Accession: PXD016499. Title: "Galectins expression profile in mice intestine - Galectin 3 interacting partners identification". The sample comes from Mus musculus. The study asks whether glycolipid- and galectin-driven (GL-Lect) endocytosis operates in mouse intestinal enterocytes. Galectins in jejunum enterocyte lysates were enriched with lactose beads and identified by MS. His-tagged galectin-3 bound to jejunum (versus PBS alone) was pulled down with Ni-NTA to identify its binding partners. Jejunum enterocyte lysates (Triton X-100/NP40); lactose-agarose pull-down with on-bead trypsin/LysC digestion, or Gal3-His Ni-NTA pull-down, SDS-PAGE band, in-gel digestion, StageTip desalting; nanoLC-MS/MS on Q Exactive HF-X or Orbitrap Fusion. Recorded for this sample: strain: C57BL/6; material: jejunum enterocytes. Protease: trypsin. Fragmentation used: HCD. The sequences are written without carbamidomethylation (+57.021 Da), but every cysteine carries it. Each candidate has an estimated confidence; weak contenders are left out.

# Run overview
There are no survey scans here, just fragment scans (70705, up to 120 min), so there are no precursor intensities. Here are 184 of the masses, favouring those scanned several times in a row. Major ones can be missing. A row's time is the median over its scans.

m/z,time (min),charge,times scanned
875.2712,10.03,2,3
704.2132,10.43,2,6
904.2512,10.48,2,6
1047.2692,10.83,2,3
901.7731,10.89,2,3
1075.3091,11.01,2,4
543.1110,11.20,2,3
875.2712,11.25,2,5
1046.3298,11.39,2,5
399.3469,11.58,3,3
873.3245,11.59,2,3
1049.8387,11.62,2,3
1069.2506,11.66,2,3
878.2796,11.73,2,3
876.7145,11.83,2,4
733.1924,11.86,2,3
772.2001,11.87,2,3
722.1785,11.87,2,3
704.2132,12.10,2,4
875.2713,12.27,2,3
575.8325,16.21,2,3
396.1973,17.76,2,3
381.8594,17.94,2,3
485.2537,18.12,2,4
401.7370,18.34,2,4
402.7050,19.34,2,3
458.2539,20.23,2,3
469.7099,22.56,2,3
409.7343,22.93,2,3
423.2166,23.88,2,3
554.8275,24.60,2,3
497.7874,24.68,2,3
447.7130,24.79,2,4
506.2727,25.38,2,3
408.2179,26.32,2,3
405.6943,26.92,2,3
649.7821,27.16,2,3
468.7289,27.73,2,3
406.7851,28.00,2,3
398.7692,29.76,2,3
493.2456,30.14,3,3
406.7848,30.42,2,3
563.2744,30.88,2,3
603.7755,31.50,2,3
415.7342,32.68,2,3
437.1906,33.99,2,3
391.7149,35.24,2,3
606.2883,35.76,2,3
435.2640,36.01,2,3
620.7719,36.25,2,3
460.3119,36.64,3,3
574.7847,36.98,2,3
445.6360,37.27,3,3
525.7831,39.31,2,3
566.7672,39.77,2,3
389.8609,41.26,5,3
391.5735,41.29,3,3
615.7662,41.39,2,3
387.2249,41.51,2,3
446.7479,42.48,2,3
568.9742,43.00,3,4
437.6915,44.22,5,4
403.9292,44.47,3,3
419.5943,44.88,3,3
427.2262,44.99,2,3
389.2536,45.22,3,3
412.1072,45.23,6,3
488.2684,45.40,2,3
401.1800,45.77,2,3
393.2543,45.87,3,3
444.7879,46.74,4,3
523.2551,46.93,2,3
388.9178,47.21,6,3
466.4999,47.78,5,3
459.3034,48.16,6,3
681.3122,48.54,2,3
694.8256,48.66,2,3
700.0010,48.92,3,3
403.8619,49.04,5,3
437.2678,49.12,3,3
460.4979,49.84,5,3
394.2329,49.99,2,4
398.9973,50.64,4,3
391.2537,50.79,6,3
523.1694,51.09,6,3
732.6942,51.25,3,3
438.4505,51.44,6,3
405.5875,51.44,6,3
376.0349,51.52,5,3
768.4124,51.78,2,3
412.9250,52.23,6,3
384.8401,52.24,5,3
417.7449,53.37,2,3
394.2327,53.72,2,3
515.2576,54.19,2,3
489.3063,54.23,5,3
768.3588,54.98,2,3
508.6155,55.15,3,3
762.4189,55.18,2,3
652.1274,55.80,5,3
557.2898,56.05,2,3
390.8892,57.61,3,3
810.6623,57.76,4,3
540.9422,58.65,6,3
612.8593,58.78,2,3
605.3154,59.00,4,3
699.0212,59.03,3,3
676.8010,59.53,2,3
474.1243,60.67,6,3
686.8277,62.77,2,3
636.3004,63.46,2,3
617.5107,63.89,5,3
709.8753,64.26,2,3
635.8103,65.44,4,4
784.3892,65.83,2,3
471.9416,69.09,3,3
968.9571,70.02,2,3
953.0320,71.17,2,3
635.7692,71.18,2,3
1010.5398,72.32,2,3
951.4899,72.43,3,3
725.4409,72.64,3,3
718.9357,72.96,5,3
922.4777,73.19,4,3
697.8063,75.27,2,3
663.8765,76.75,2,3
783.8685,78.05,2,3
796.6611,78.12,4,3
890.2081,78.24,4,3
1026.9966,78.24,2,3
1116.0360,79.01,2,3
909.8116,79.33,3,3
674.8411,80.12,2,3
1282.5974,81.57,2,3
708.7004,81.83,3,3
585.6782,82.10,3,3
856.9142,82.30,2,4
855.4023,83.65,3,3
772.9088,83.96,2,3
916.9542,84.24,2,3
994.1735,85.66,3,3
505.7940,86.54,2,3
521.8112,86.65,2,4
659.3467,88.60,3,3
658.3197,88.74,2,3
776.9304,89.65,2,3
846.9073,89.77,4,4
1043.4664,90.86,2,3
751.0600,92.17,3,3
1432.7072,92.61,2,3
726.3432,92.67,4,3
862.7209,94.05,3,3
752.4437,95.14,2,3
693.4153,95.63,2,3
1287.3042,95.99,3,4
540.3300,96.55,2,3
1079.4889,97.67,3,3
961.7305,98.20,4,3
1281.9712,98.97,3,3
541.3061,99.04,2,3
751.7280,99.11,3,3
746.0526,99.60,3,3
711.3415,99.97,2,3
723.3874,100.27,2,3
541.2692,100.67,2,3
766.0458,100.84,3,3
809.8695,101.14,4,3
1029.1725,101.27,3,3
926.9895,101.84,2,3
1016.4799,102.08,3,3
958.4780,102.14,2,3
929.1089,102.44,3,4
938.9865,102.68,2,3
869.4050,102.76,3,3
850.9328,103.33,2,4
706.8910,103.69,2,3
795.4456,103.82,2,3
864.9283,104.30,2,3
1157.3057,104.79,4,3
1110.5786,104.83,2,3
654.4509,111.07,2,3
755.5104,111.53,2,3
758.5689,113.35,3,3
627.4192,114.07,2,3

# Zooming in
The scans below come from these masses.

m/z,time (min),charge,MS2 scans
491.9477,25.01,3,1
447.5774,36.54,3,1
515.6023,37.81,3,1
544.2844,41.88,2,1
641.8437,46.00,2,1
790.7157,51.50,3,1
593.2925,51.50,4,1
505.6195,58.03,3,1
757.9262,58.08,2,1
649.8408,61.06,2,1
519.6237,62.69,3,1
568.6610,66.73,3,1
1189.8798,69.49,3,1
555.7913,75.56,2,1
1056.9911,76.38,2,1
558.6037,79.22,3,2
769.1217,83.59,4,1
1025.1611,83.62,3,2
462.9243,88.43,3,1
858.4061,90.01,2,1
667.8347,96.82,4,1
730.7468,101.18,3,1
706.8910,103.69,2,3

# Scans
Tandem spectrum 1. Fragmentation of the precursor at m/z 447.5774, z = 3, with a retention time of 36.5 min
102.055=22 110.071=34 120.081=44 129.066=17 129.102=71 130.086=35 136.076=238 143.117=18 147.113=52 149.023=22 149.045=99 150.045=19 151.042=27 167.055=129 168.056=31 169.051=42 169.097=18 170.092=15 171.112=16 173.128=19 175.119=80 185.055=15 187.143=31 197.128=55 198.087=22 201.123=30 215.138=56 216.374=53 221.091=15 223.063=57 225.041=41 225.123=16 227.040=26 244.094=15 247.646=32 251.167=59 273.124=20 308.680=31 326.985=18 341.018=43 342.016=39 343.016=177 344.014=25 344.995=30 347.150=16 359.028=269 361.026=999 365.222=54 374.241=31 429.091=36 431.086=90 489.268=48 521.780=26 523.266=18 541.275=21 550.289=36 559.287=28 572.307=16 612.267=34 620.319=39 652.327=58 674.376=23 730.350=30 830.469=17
Call: LGAGPDGVEEIKR
Assignment confidence: 90%
Interpreted peaks:
102.055 → E immonium
143.117 → a2
171.112 → b2
175.119 → y1
521.780 → y9(2+)
541.275 → y10-18(2+)
550.289 → y10(2+)
674.376 → y5
830.469 → y7

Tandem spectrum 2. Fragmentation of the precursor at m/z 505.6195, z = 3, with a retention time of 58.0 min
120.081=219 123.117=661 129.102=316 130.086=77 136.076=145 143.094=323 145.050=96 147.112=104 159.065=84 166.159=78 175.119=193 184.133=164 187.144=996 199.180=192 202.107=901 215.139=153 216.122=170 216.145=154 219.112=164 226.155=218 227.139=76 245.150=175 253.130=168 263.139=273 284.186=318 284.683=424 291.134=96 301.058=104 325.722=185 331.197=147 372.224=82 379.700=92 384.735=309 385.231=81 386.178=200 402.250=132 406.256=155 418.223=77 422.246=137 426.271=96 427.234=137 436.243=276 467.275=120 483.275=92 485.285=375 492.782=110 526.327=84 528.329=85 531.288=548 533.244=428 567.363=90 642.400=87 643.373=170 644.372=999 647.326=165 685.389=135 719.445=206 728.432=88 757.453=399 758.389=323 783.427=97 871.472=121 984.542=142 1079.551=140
Call: DNRFPKILENLR
Assignment confidence: 99%
Interpreted peaks:
120.081 → F immonium
175.119 → y1
379.700 → b6(2+)
386.178 → b3
402.250 → y3
427.234 → b7-18(2+)
436.243 → b7(2+)
467.275 → y11(3+)
492.782 → b8(2+)
531.288 → y4
533.244 → b4
644.372 → y5
757.453 → y6
758.389 → b6
871.472 → b7

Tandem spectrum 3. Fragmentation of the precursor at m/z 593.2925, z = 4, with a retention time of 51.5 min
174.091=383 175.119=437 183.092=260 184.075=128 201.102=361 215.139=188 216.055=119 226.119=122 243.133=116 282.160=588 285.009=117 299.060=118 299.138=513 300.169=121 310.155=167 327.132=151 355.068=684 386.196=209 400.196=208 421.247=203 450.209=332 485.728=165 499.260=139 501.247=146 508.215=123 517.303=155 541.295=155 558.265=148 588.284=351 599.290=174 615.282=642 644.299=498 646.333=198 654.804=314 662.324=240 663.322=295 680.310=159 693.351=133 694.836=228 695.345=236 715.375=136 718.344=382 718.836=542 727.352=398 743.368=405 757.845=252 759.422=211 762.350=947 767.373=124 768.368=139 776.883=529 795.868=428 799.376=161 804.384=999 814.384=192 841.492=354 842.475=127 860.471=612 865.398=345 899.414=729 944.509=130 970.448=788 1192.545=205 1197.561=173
Call: REEGTAVLGAGHGPDTEEEFLR
Assignment confidence: 90%
Interpreted peaks:
175.119 → y1
644.299 → b6
693.351 → y5
715.375 → a7
743.368 → b7
757.845 → y14(2+)
804.384 → y6-18
814.384 → y15(2+)
1192.545 → y10

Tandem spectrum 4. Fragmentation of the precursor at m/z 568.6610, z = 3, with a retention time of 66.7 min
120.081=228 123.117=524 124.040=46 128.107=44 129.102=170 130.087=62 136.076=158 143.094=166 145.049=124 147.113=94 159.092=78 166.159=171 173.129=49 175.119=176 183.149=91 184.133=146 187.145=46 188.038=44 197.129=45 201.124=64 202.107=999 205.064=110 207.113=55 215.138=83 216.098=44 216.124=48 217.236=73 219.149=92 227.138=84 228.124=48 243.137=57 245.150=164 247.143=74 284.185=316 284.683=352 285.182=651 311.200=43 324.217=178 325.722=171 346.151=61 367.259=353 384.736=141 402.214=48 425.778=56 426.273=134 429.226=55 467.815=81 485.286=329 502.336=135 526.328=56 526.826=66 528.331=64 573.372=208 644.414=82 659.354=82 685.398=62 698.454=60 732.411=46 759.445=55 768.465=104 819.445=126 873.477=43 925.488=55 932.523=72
Call: LEKLFVTNDAATILR
Assignment confidence: 90%
Interpreted peaks:
120.081 → F immonium
175.119 → y1
215.138 → a2
243.137 → b2
502.336 → y4
573.372 → y5
644.414 → y6
759.445 → y7
873.477 → y8

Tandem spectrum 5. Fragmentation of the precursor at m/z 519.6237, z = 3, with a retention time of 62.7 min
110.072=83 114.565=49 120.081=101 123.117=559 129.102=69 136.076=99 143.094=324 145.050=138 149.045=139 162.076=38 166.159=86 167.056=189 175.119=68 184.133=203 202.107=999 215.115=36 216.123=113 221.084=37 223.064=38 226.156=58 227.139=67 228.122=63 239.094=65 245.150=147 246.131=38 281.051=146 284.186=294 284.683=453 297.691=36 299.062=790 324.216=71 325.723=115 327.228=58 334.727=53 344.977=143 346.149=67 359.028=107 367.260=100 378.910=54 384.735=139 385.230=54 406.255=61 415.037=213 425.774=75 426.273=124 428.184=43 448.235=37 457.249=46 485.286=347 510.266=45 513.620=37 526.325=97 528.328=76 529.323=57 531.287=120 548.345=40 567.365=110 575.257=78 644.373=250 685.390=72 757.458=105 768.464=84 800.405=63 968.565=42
Call: no confident match

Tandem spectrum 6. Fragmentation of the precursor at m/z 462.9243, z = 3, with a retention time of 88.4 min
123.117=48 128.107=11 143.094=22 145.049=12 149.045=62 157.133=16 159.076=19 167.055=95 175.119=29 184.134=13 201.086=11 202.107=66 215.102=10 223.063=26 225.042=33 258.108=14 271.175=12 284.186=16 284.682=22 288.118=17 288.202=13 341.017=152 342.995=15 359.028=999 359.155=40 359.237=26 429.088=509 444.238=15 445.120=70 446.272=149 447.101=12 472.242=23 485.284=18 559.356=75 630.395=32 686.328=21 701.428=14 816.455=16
Call: TGEAIVDAALSALR
Assignment confidence: 99%
Interpreted peaks:
159.076 → b2
175.119 → y1
271.175 → y2-17
288.118 → b3
288.202 → y2
359.155 → b4
359.237 → y3
446.272 → y4
472.242 → b5
559.356 → y5
630.395 → y6
686.328 → b7
701.428 → y7
816.455 → y8

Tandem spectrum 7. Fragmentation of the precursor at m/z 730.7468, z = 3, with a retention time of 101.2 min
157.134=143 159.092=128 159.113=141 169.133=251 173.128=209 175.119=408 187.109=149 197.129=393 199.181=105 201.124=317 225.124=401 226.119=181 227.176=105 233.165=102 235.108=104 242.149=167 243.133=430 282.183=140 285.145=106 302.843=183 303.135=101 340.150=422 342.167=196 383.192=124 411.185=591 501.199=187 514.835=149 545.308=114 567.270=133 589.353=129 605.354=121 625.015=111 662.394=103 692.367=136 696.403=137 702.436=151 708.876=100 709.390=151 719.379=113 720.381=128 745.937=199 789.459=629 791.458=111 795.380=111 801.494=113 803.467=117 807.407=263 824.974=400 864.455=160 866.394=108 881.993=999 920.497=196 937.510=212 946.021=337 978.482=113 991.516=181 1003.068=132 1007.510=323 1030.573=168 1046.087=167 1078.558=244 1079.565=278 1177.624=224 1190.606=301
Call: VSLQNASAIYDLLSITLGRR
Assignment confidence: 90%
Interpreted peaks:
159.113 → a2
175.119 → y1
187.109 → b2
282.183 → b3-18
514.835 → y9(2+)
745.937 → y13(2+)
789.459 → y14(2+)
824.974 → y15(2+)
881.993 → y16(2+)
937.510 → y17-17(2+)
946.021 → y17(2+)
1046.087 → y19(2+)

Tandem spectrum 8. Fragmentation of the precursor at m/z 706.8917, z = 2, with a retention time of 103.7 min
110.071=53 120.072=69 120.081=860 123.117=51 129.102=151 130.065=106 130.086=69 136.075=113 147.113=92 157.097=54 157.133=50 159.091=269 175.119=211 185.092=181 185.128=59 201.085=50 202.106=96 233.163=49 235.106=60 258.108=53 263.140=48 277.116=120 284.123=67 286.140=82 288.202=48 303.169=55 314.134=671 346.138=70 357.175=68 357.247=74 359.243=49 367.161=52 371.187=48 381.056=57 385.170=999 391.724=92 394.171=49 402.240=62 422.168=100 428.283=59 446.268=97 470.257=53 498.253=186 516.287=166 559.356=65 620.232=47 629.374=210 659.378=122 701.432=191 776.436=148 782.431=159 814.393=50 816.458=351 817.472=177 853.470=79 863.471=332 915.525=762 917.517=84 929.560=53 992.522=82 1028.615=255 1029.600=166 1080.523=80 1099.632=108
Compared with scan 6, this peptide measures about 26.02 Da heavier. Shared peaks include that scan's y1, y2, y3, y4, y5, y7 and y8. Shifted by that mass: that scan's b2 to 185.092, b3 to 314.134, b4 to 385.170, b5 to 498.253.
Call: (+26)-TGEAIVDAALSALR
Assignment confidence: 85%
Interpreted peaks:
157.097 → a2
157.133 → int AI-28
175.119 → y1
185.092 → b2
185.128 → int AI
201.085 → int EA
258.108 → int GEA
286.140 → a3
288.202 → y2
314.134 → b3
357.175 → a4
359.243 → y3
367.161 → b4-18
385.170 → b4
446.268 → y4
470.257 → a5
498.253 → b5
559.356 → y5
701.432 → y7
816.458 → y8
915.525 → y9
1028.615 → y10
1099.632 → y11

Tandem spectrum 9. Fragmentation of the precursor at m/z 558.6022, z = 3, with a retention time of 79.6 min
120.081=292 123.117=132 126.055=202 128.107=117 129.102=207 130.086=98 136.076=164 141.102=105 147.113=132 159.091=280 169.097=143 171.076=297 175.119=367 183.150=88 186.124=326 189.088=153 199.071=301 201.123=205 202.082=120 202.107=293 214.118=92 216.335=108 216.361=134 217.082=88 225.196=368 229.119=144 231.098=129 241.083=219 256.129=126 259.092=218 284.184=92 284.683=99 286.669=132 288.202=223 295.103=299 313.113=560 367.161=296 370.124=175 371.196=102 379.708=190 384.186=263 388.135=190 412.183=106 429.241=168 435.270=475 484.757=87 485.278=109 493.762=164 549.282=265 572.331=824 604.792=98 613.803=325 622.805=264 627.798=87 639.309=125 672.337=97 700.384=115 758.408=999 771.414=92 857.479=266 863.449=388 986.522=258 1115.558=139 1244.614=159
Call: ESNVEEEVWHFLR
Assignment confidence: 99%
Interpreted peaks:
120.081 → F immonium
159.091 → W immonium
175.119 → y1
186.124 → int NV-28
189.088 → a2
199.071 → b2-18
201.123 → int VE-28
202.082 → int SN
214.118 → int NV
217.082 → b2
229.119 → int VE
231.098 → int EE-28
241.083 → int EE-18
259.092 → int EE
286.669 → y4(2+)
288.202 → y2
313.113 → b3-18
370.124 → int EEE-18
371.196 → y5-17(2+)
379.708 → y5(2+)
388.135 → int EEE
412.183 → b4-18
429.241 → y6(2+)
435.270 → y3
484.757 → y7-18(2+)
493.762 → y7(2+)
549.282 → y8-18(2+)
572.331 → y4
613.803 → y9-18(2+)
622.805 → y9(2+)
672.337 → y10(2+)
758.408 → y5
857.479 → y6
986.522 → y7
1115.558 → y8
1244.614 → y9

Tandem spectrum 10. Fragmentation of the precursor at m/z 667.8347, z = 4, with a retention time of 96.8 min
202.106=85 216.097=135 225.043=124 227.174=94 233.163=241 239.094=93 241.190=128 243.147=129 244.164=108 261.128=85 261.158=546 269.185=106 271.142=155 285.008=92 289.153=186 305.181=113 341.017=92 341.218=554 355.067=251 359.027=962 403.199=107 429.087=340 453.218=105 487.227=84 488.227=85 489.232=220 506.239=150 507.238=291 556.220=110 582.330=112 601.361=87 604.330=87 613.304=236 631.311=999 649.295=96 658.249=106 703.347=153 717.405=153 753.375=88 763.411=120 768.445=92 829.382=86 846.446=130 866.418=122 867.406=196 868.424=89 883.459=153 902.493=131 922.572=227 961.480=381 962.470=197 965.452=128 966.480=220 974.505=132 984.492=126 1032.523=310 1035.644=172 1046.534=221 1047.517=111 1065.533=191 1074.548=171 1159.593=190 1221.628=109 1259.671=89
Call: unknown

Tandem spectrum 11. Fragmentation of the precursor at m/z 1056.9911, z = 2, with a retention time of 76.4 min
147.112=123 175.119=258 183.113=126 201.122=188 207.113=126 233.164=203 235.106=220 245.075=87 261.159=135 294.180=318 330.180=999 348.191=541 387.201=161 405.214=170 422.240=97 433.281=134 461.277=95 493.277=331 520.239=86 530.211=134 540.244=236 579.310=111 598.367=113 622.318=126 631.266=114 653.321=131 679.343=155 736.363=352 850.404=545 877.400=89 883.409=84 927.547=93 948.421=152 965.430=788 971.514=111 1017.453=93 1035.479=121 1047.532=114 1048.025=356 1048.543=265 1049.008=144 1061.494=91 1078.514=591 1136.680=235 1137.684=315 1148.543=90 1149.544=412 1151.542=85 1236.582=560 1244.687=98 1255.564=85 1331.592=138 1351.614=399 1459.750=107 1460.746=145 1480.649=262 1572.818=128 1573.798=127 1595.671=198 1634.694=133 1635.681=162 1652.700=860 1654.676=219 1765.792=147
Call: ISFLGDEDSALDNGGEAQFK
Assignment confidence: 99%
Interpreted peaks:
147.112 → y1
183.113 → b2-18
201.122 → b2
207.113 → int SF-28
233.164 → int FL-28
235.106 → int SF
245.075 → int DE
261.159 → int FL
294.180 → y2
330.180 → b3-18
348.191 → b3
405.214 → y3-17
422.240 → y3
433.281 → a4
461.277 → b4
493.277 → y4
622.318 → y5
679.343 → y6
736.363 → y7
850.404 → y8
877.400 → b8
883.409 → y17(2+)
965.430 → y9
1017.453 → b10-18
1061.494 → y10-17
1078.514 → y10
1148.543 → b11
1149.544 → y11
1236.582 → y12
1351.614 → y13
1480.649 → y14
1595.671 → y15
1634.694 → y16-18
1635.681 → y16-17
1652.700 → y16
1765.792 → y17

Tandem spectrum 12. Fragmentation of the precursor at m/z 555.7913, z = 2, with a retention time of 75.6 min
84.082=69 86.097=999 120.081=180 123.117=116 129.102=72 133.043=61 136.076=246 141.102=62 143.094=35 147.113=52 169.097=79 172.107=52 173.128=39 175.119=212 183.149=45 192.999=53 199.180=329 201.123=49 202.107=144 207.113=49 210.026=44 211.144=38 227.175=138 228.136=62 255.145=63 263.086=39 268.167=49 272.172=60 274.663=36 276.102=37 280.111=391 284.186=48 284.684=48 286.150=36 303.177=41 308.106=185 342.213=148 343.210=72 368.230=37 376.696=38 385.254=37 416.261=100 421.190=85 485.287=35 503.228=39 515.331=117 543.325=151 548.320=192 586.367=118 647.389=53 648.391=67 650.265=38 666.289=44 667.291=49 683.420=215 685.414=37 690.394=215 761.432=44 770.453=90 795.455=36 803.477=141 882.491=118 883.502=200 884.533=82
Call: CFLFSIAPR
Assignment confidence: 99%
Interpreted peaks:
86.097 → L/I immonium
120.081 → F immonium
133.043 → a1
141.102 → int AP-28
169.097 → int AP
173.128 → int SI-28
175.119 → y1
201.123 → int SI
255.145 → y2-17
272.172 → y2
280.111 → a2
308.106 → b2
343.210 → y3
421.190 → b3
543.325 → y5
690.394 → y6
803.477 → y7
Likely interfering peptide: INAGM(ox)YILSPAVLQR (3+), giving b2 228.136, y2 303.177, y3 416.261, b5 503.228, y4 515.331, y5 586.367, b6 666.289, y6 683.420, y7 770.453

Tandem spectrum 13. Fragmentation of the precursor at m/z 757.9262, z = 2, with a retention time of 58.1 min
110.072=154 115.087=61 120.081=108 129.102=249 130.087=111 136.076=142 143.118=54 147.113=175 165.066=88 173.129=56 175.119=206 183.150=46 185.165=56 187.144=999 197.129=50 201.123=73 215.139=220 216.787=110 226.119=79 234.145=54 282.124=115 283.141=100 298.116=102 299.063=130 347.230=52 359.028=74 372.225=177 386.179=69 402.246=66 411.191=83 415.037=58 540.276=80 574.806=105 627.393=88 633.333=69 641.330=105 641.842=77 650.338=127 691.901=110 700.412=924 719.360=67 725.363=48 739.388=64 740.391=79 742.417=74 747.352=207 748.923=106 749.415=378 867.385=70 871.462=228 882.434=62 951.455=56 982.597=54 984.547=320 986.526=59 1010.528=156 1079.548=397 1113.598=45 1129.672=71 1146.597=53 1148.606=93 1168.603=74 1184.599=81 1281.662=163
The same neutral mass as scan 2, at another charge and at about the same time. Shared peaks include scan 2's b3, b7, y1 and y3.
Call: DNRFPKILENLR
Assignment confidence: 99%
Interpreted peaks:
120.081 → F immonium
175.119 → y1
386.179 → b3
402.246 → y3
691.901 → y11-17(2+)
700.412 → y11(2+)
740.391 → b6-18
748.923 → p-18(2+)
749.415 → p-17(2+)
871.462 → b7
982.597 → y8
984.547 → b8
1113.598 → b9
1129.672 → y9

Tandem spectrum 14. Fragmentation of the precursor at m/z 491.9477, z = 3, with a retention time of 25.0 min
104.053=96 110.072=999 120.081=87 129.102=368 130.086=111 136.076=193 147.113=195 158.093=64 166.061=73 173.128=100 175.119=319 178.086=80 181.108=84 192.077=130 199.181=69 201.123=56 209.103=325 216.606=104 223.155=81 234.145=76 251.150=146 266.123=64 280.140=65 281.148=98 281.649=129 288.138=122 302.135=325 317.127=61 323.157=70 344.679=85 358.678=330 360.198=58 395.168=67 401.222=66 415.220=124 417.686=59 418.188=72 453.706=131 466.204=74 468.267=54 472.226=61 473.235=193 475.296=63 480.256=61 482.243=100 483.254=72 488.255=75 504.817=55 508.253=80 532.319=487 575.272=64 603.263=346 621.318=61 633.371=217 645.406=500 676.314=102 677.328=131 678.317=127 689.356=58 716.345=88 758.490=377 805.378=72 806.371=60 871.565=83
Call: AHAGEHLLLGATKR
Assignment confidence: 99%
Interpreted peaks:
110.072 → H immonium
158.093 → y1-17
175.119 → y1
181.108 → a2
209.103 → b2
223.155 → int HL-28
251.150 → int HL
266.123 → int HAG
280.140 → b3
302.135 → b6(2+)
358.678 → b7(2+)
395.168 → int HAGE
415.220 → b8(2+)
466.204 → b5
468.267 → y13(3+)
475.296 → y4
504.817 → y9(2+)
532.319 → y5
575.272 → a6
603.263 → b6
633.371 → y12(2+)
645.406 → y6
716.345 → b7
758.490 → y7
871.565 → y8

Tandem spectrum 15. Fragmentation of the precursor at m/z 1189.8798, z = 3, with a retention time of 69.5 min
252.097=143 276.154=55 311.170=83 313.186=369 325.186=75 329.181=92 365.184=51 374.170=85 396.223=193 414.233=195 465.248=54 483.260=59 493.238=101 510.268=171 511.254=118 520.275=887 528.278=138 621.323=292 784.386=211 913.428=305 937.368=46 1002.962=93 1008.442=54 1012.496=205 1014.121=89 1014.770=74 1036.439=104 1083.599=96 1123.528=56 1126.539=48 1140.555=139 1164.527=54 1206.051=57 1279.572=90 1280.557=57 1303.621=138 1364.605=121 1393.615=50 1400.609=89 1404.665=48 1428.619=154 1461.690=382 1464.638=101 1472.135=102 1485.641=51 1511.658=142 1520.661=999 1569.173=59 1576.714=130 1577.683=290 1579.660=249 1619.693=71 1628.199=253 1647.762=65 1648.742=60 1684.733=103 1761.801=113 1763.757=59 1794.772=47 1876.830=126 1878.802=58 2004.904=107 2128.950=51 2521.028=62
Call: AQITNPSGASTECFVKDNADGTYQVEYTPFEK
Assignment confidence: 99%
Interpreted peaks:
276.154 → y2
311.170 → y5(2+)
313.186 → b3
329.181 → int ITN
374.170 → int PFE
396.223 → b4-18
414.233 → b4
510.268 → b5-18
511.254 → b5-17
520.275 → y4
528.278 → b5
621.323 → y5
784.386 → y6
913.428 → y7
1002.962 → y17(2+)
1012.496 → y8
1123.528 → y9-17
1140.555 → y9
1206.051 → y20(2+)
1303.621 → y10
1364.605 → y23(2+)
1404.665 → y11
1428.619 → y25(2+)
1461.690 → y12
1464.638 → b14
1472.135 → y26(2+)
1511.658 → y27-18(2+)
1520.661 → y27(2+)
1569.173 → y28-17(2+)
1576.714 → y13
1577.683 → y28(2+)
1619.693 → y29-17(2+)
1628.199 → y29(2+)
1647.762 → y14
1761.801 → y15
1876.830 → y16
2004.904 → y17

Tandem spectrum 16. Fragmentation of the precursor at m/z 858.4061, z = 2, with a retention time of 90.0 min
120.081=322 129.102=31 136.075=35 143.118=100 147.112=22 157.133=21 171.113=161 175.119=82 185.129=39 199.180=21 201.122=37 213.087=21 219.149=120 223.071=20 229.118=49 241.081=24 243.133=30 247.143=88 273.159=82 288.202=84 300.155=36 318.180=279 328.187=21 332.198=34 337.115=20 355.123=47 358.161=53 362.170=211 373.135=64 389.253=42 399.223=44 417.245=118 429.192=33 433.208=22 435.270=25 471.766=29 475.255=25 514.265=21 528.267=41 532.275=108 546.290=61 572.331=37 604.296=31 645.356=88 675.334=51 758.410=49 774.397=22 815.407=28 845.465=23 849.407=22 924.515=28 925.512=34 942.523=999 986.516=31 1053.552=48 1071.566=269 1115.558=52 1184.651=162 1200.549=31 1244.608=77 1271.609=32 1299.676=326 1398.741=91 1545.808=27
Compared with scan 9, this peptide measures about 42.01 Da heavier. Recurring here: scan 9's y1, y2, y3, y4, y5, y7, y8 and y9.
Call: (ac)-ESNVEEEVWHFLR
Assignment confidence: 70%
Interpreted peaks:
120.081 → F immonium
175.119 → y1
241.081 → b2-18
288.202 → y2
355.123 → b3-18
373.135 → b3
435.270 → y3
572.331 → y4
758.410 → y5
849.407 → p-18(2+)
986.516 → y7
1115.558 → y8
1244.608 → y9

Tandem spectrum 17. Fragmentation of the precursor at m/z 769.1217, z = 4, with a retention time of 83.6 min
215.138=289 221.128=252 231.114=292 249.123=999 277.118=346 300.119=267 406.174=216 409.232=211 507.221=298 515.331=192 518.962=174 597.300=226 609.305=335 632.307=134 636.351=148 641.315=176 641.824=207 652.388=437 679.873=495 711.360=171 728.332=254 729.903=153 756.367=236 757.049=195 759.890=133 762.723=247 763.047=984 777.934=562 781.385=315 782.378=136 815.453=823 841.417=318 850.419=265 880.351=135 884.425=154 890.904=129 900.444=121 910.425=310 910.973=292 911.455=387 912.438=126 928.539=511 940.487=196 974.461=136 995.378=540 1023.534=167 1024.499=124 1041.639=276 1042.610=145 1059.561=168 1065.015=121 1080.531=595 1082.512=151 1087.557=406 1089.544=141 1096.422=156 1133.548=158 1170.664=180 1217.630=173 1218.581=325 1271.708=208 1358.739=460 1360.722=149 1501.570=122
Call: EFFTPWHDSQEDPVSTELIYHQVLR
Assignment confidence: 99%
Interpreted peaks:
249.123 → a2
277.118 → b2
406.174 → b3-18
507.221 → b4-18
515.331 → y4
518.962 → y13(3+)
636.351 → y10(2+)
652.388 → y5
679.873 → y11(2+)
777.934 → y13(2+)
815.453 → y6
850.419 → y21(3+)
928.539 → y7
1065.015 → y18(2+)
1133.548 → y19(2+)
1170.664 → y9
1271.708 → y10
1358.739 → y11

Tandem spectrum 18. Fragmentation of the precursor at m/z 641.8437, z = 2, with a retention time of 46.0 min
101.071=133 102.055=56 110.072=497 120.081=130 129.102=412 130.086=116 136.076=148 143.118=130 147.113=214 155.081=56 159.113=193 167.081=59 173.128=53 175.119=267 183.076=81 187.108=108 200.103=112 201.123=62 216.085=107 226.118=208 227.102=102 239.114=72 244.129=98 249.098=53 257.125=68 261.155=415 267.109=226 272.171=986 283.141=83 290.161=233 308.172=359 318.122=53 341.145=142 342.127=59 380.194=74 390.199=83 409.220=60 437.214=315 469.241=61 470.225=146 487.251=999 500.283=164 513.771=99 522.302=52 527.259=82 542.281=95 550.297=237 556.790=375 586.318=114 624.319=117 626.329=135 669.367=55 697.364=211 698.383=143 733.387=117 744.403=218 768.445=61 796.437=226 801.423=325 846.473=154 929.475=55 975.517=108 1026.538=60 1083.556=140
Call: GIHELFVPENK
Assignment confidence: 99%
Interpreted peaks:
102.055 → E immonium
110.072 → H immonium
120.081 → F immonium
129.102 → y1-18
130.086 → y1-17
143.118 → a2
147.113 → y1
227.102 → int PE
239.114 → int HE-28
244.129 → y2-17
249.098 → int HE-18
261.155 → y2
267.109 → int HE
290.161 → b3-18
308.172 → b3
341.145 → int PEN
380.194 → int IHE
390.199 → y3
409.220 → a4
437.214 → b4
469.241 → y4-18
470.225 → y4-17
487.251 → y4
522.302 → a5
527.259 → int HELF
550.297 → b5
556.790 → y9(2+)
586.318 → y5
669.367 → a6
697.364 → b6
733.387 → y6
768.445 → a7
796.437 → b7
846.473 → y7
975.517 → y8
Likely interfering peptide: AQGPQGPFPVER (2+), giving y1 175.119, b2 200.103, b3 257.125, y4 500.283, y6 744.403, y7 801.423, y9 1026.538, y10 1083.556

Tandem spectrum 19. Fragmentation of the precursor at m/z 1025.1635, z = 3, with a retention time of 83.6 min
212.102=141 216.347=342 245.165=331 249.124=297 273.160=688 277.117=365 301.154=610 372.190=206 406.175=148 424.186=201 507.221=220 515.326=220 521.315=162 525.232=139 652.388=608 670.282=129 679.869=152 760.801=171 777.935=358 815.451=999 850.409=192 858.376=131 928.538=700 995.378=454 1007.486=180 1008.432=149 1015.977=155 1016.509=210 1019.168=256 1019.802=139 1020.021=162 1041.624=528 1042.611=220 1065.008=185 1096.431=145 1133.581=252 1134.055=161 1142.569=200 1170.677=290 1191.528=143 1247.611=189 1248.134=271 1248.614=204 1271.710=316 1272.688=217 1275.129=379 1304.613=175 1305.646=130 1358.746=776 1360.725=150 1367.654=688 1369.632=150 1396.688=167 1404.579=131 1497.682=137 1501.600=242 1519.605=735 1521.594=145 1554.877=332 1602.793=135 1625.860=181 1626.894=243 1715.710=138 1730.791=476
Same neutral mass as scan 17, at another charge and at about the same time. Shared peaks include that scan's y5, y6, y7, y9, y10, y11, y11(2+) and y13(2+).
Call: EFFTPWHDSQEDPVSTELIYHQVLR
Assignment confidence: 99%
Interpreted peaks:
249.124 → a2
277.117 → b2
406.175 → b3-18
424.186 → b3
507.221 → b4-18
515.326 → y4
521.315 → y8(2+)
525.232 → b4
652.388 → y5
679.869 → y11(2+)
777.935 → y13(2+)
815.451 → y6
858.376 → b14(2+)
928.538 → y7
1008.432 → b17-17(2+)
1019.168 → p-18(3+)
1041.624 → y8
1133.581 → y19(2+)
1170.677 → y9
1271.710 → y10
1275.129 → y21(2+)
1358.746 → y11
1404.579 → b11
1501.600 → b12-18
1519.605 → b12
1554.877 → y13
1715.710 → b14

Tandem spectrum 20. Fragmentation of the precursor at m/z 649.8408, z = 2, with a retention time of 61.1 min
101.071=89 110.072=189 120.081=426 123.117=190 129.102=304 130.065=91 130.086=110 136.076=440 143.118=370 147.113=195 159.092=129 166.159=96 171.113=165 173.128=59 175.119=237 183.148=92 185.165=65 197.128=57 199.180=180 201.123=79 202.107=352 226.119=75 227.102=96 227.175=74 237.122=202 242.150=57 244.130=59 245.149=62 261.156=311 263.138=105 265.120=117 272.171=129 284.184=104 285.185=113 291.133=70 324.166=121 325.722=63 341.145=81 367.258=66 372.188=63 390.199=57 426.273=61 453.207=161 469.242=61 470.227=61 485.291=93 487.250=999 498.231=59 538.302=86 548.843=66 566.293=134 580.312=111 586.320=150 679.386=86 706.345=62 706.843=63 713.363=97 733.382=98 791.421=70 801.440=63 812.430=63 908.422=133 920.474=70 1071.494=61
Compared with scan 18, this peptide measures about 15.99 Da heavier. Shared peaks include scan 18's y1, y2, y3, y4, y5 and y6. Shifted by that mass: scan 18's b3 to 324.166, b4 to 453.207, b5 to 566.293, b6 to 713.363, b7 to 812.430.
Call: GIH(ox)ELFVPENK
Assignment confidence: 90%
Interpreted peaks:
110.072 → H immonium
120.081 → F immonium
129.102 → y1-18
130.086 → y1-17
143.118 → a2
147.113 → y1
171.113 → b2
197.128 → int VP
227.102 → int PE
244.130 → y2-17
261.156 → y2
324.166 → b3
341.145 → int PEN
372.188 → y3-18
390.199 → y3
453.207 → b4
469.242 → y4-18
470.227 → y4-17
487.250 → y4
538.302 → a5
566.293 → b5
586.320 → y5
713.363 → b6
733.382 → y6
812.430 → b7

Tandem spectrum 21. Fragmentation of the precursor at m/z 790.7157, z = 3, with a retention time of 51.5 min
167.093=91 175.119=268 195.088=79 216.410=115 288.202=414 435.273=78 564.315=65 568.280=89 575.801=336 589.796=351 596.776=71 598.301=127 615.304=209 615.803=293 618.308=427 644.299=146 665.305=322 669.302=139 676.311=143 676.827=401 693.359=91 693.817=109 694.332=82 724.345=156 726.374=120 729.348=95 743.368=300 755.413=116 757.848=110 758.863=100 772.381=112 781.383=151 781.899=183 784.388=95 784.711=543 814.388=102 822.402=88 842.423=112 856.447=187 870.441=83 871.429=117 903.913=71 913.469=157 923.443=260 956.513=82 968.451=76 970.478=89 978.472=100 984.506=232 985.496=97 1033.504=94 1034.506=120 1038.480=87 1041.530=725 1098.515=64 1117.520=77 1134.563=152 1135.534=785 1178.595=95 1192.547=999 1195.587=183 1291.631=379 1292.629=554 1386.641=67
Same neutral mass as scan 3, at another charge and at about the same time. The peaks in common include scan 3's b6, b7, y1, y5, y10, y14(2+) and y15(2+).
Call: REEGTAVLGAGHGPDTEEEFLR
Assignment confidence: 99%
Interpreted peaks:
167.093 → int GH-28
175.119 → y1
195.088 → int GH
288.202 → y2
435.273 → y3
564.315 → y4
589.796 → b12(2+)
596.776 → y10(2+)
618.308 → b13(2+)
644.299 → b6
665.305 → y11(2+)
693.359 → y5
693.817 → y12(2+)
724.345 → b15(2+)
729.348 → y13(2+)
743.368 → b7
757.848 → y14(2+)
784.711 → p-18(3+)
814.388 → y15(2+)
822.402 → y6
856.447 → b8
903.913 → b18(2+)
913.469 → b9
923.443 → y7
956.513 → a10
968.451 → b19(2+)
978.472 → y19(2+)
984.506 → b10
1038.480 → y8
1041.530 → b11
1098.515 → b21(2+)
1117.520 → y9-18
1135.534 → y9
1178.595 → b12
1192.547 → y10
1386.641 → y12

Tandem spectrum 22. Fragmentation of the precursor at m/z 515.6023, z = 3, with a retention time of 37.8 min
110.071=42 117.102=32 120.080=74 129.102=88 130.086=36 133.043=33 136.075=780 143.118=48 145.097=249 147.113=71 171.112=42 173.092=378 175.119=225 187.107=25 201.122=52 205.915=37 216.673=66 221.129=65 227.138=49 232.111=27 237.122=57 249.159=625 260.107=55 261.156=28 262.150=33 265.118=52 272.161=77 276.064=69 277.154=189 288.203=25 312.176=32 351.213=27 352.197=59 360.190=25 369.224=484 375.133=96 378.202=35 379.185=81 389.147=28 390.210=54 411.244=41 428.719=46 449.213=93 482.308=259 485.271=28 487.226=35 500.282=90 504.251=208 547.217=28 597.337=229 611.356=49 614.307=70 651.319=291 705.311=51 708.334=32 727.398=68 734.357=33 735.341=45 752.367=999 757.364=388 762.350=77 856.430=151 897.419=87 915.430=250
Call: KGGEIEILNNTDNK
Assignment confidence: 90%
Interpreted peaks:
129.102 → y1-18
130.086 → y1-17
147.113 → y1
261.156 → y2
485.271 → b5
614.307 → b6
705.311 → y6
727.398 → b7
Likely interfering peptide: TAVCDIPPR (2+), giving b2 173.092, y1 175.119, b3 272.161, y3 369.224, y4 482.308, b5 547.217, y5 597.337, y6 757.364, y7 856.430

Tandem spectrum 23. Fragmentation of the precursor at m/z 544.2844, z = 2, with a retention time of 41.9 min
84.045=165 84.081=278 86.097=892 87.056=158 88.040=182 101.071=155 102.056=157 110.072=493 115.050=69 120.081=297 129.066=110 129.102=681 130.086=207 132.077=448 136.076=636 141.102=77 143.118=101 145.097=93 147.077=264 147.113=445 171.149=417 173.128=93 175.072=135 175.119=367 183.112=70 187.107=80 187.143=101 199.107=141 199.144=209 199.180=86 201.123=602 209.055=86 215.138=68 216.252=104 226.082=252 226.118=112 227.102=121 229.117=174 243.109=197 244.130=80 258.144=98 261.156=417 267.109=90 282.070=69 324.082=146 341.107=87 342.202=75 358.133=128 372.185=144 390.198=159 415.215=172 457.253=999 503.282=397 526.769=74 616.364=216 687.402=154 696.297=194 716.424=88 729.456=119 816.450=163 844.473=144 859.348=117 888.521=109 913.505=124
Call: SSPEEQLGIK
Assignment confidence: 90%
Interpreted peaks:
84.045 → E-18 immonium
84.081 → K-17 immonium
86.097 → L/I immonium
101.071 → Q immonium
102.056 → E immonium
129.102 → y1-18
130.086 → y1-17
147.077 → a2
147.113 → y1
175.072 → b2
244.130 → a3
457.253 → y8(2+)
687.402 → y6
816.450 → y7
913.505 → y8
Likely interfering peptide: NQDLILENK (2+), giving b2 243.109, y2 261.156, b3 358.133, y3 390.198, y4 503.282, y5 616.364, y6 729.456, y7 844.473

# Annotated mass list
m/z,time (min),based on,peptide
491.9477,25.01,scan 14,AHAGEHLLLGATKR
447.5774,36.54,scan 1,LGAGPDGVEEIKR
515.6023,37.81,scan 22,KGGEIEILNNTDNK
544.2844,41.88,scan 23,SSPEEQLGIK
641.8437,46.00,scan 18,GIHELFVPENK
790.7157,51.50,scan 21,REEGTAVLGAGHGPDTEEEFLR
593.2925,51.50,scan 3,REEGTAVLGAGHGPDTEEEFLR
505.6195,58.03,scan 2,DNRFPKILENLR
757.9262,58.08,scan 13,DNRFPKILENLR
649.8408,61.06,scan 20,GIH(ox)ELFVPENK
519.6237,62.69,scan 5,unlabelled
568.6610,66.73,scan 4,LEKLFVTNDAATILR
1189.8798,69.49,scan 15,AQITNPSGASTECFVKDNADGTYQVEYTPFEK
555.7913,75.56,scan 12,CFLFSIAPR
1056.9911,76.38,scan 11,ISFLGDEDSALDNGGEAQFK
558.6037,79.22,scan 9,ESNVEEEVWHFLR
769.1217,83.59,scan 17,EFFTPWHDSQEDPVSTELIYHQVLR
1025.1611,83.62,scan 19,EFFTPWHDSQEDPVSTELIYHQVLR
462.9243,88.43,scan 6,TGEAIVDAALSALR
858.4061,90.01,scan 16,(ac)-ESNVEEEVWHFLR (uncertain)
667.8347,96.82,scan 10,unlabelled
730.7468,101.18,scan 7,VSLQNASAIYDLLSITLGRR
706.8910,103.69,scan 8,(+26)-TGEAIVDAALSALR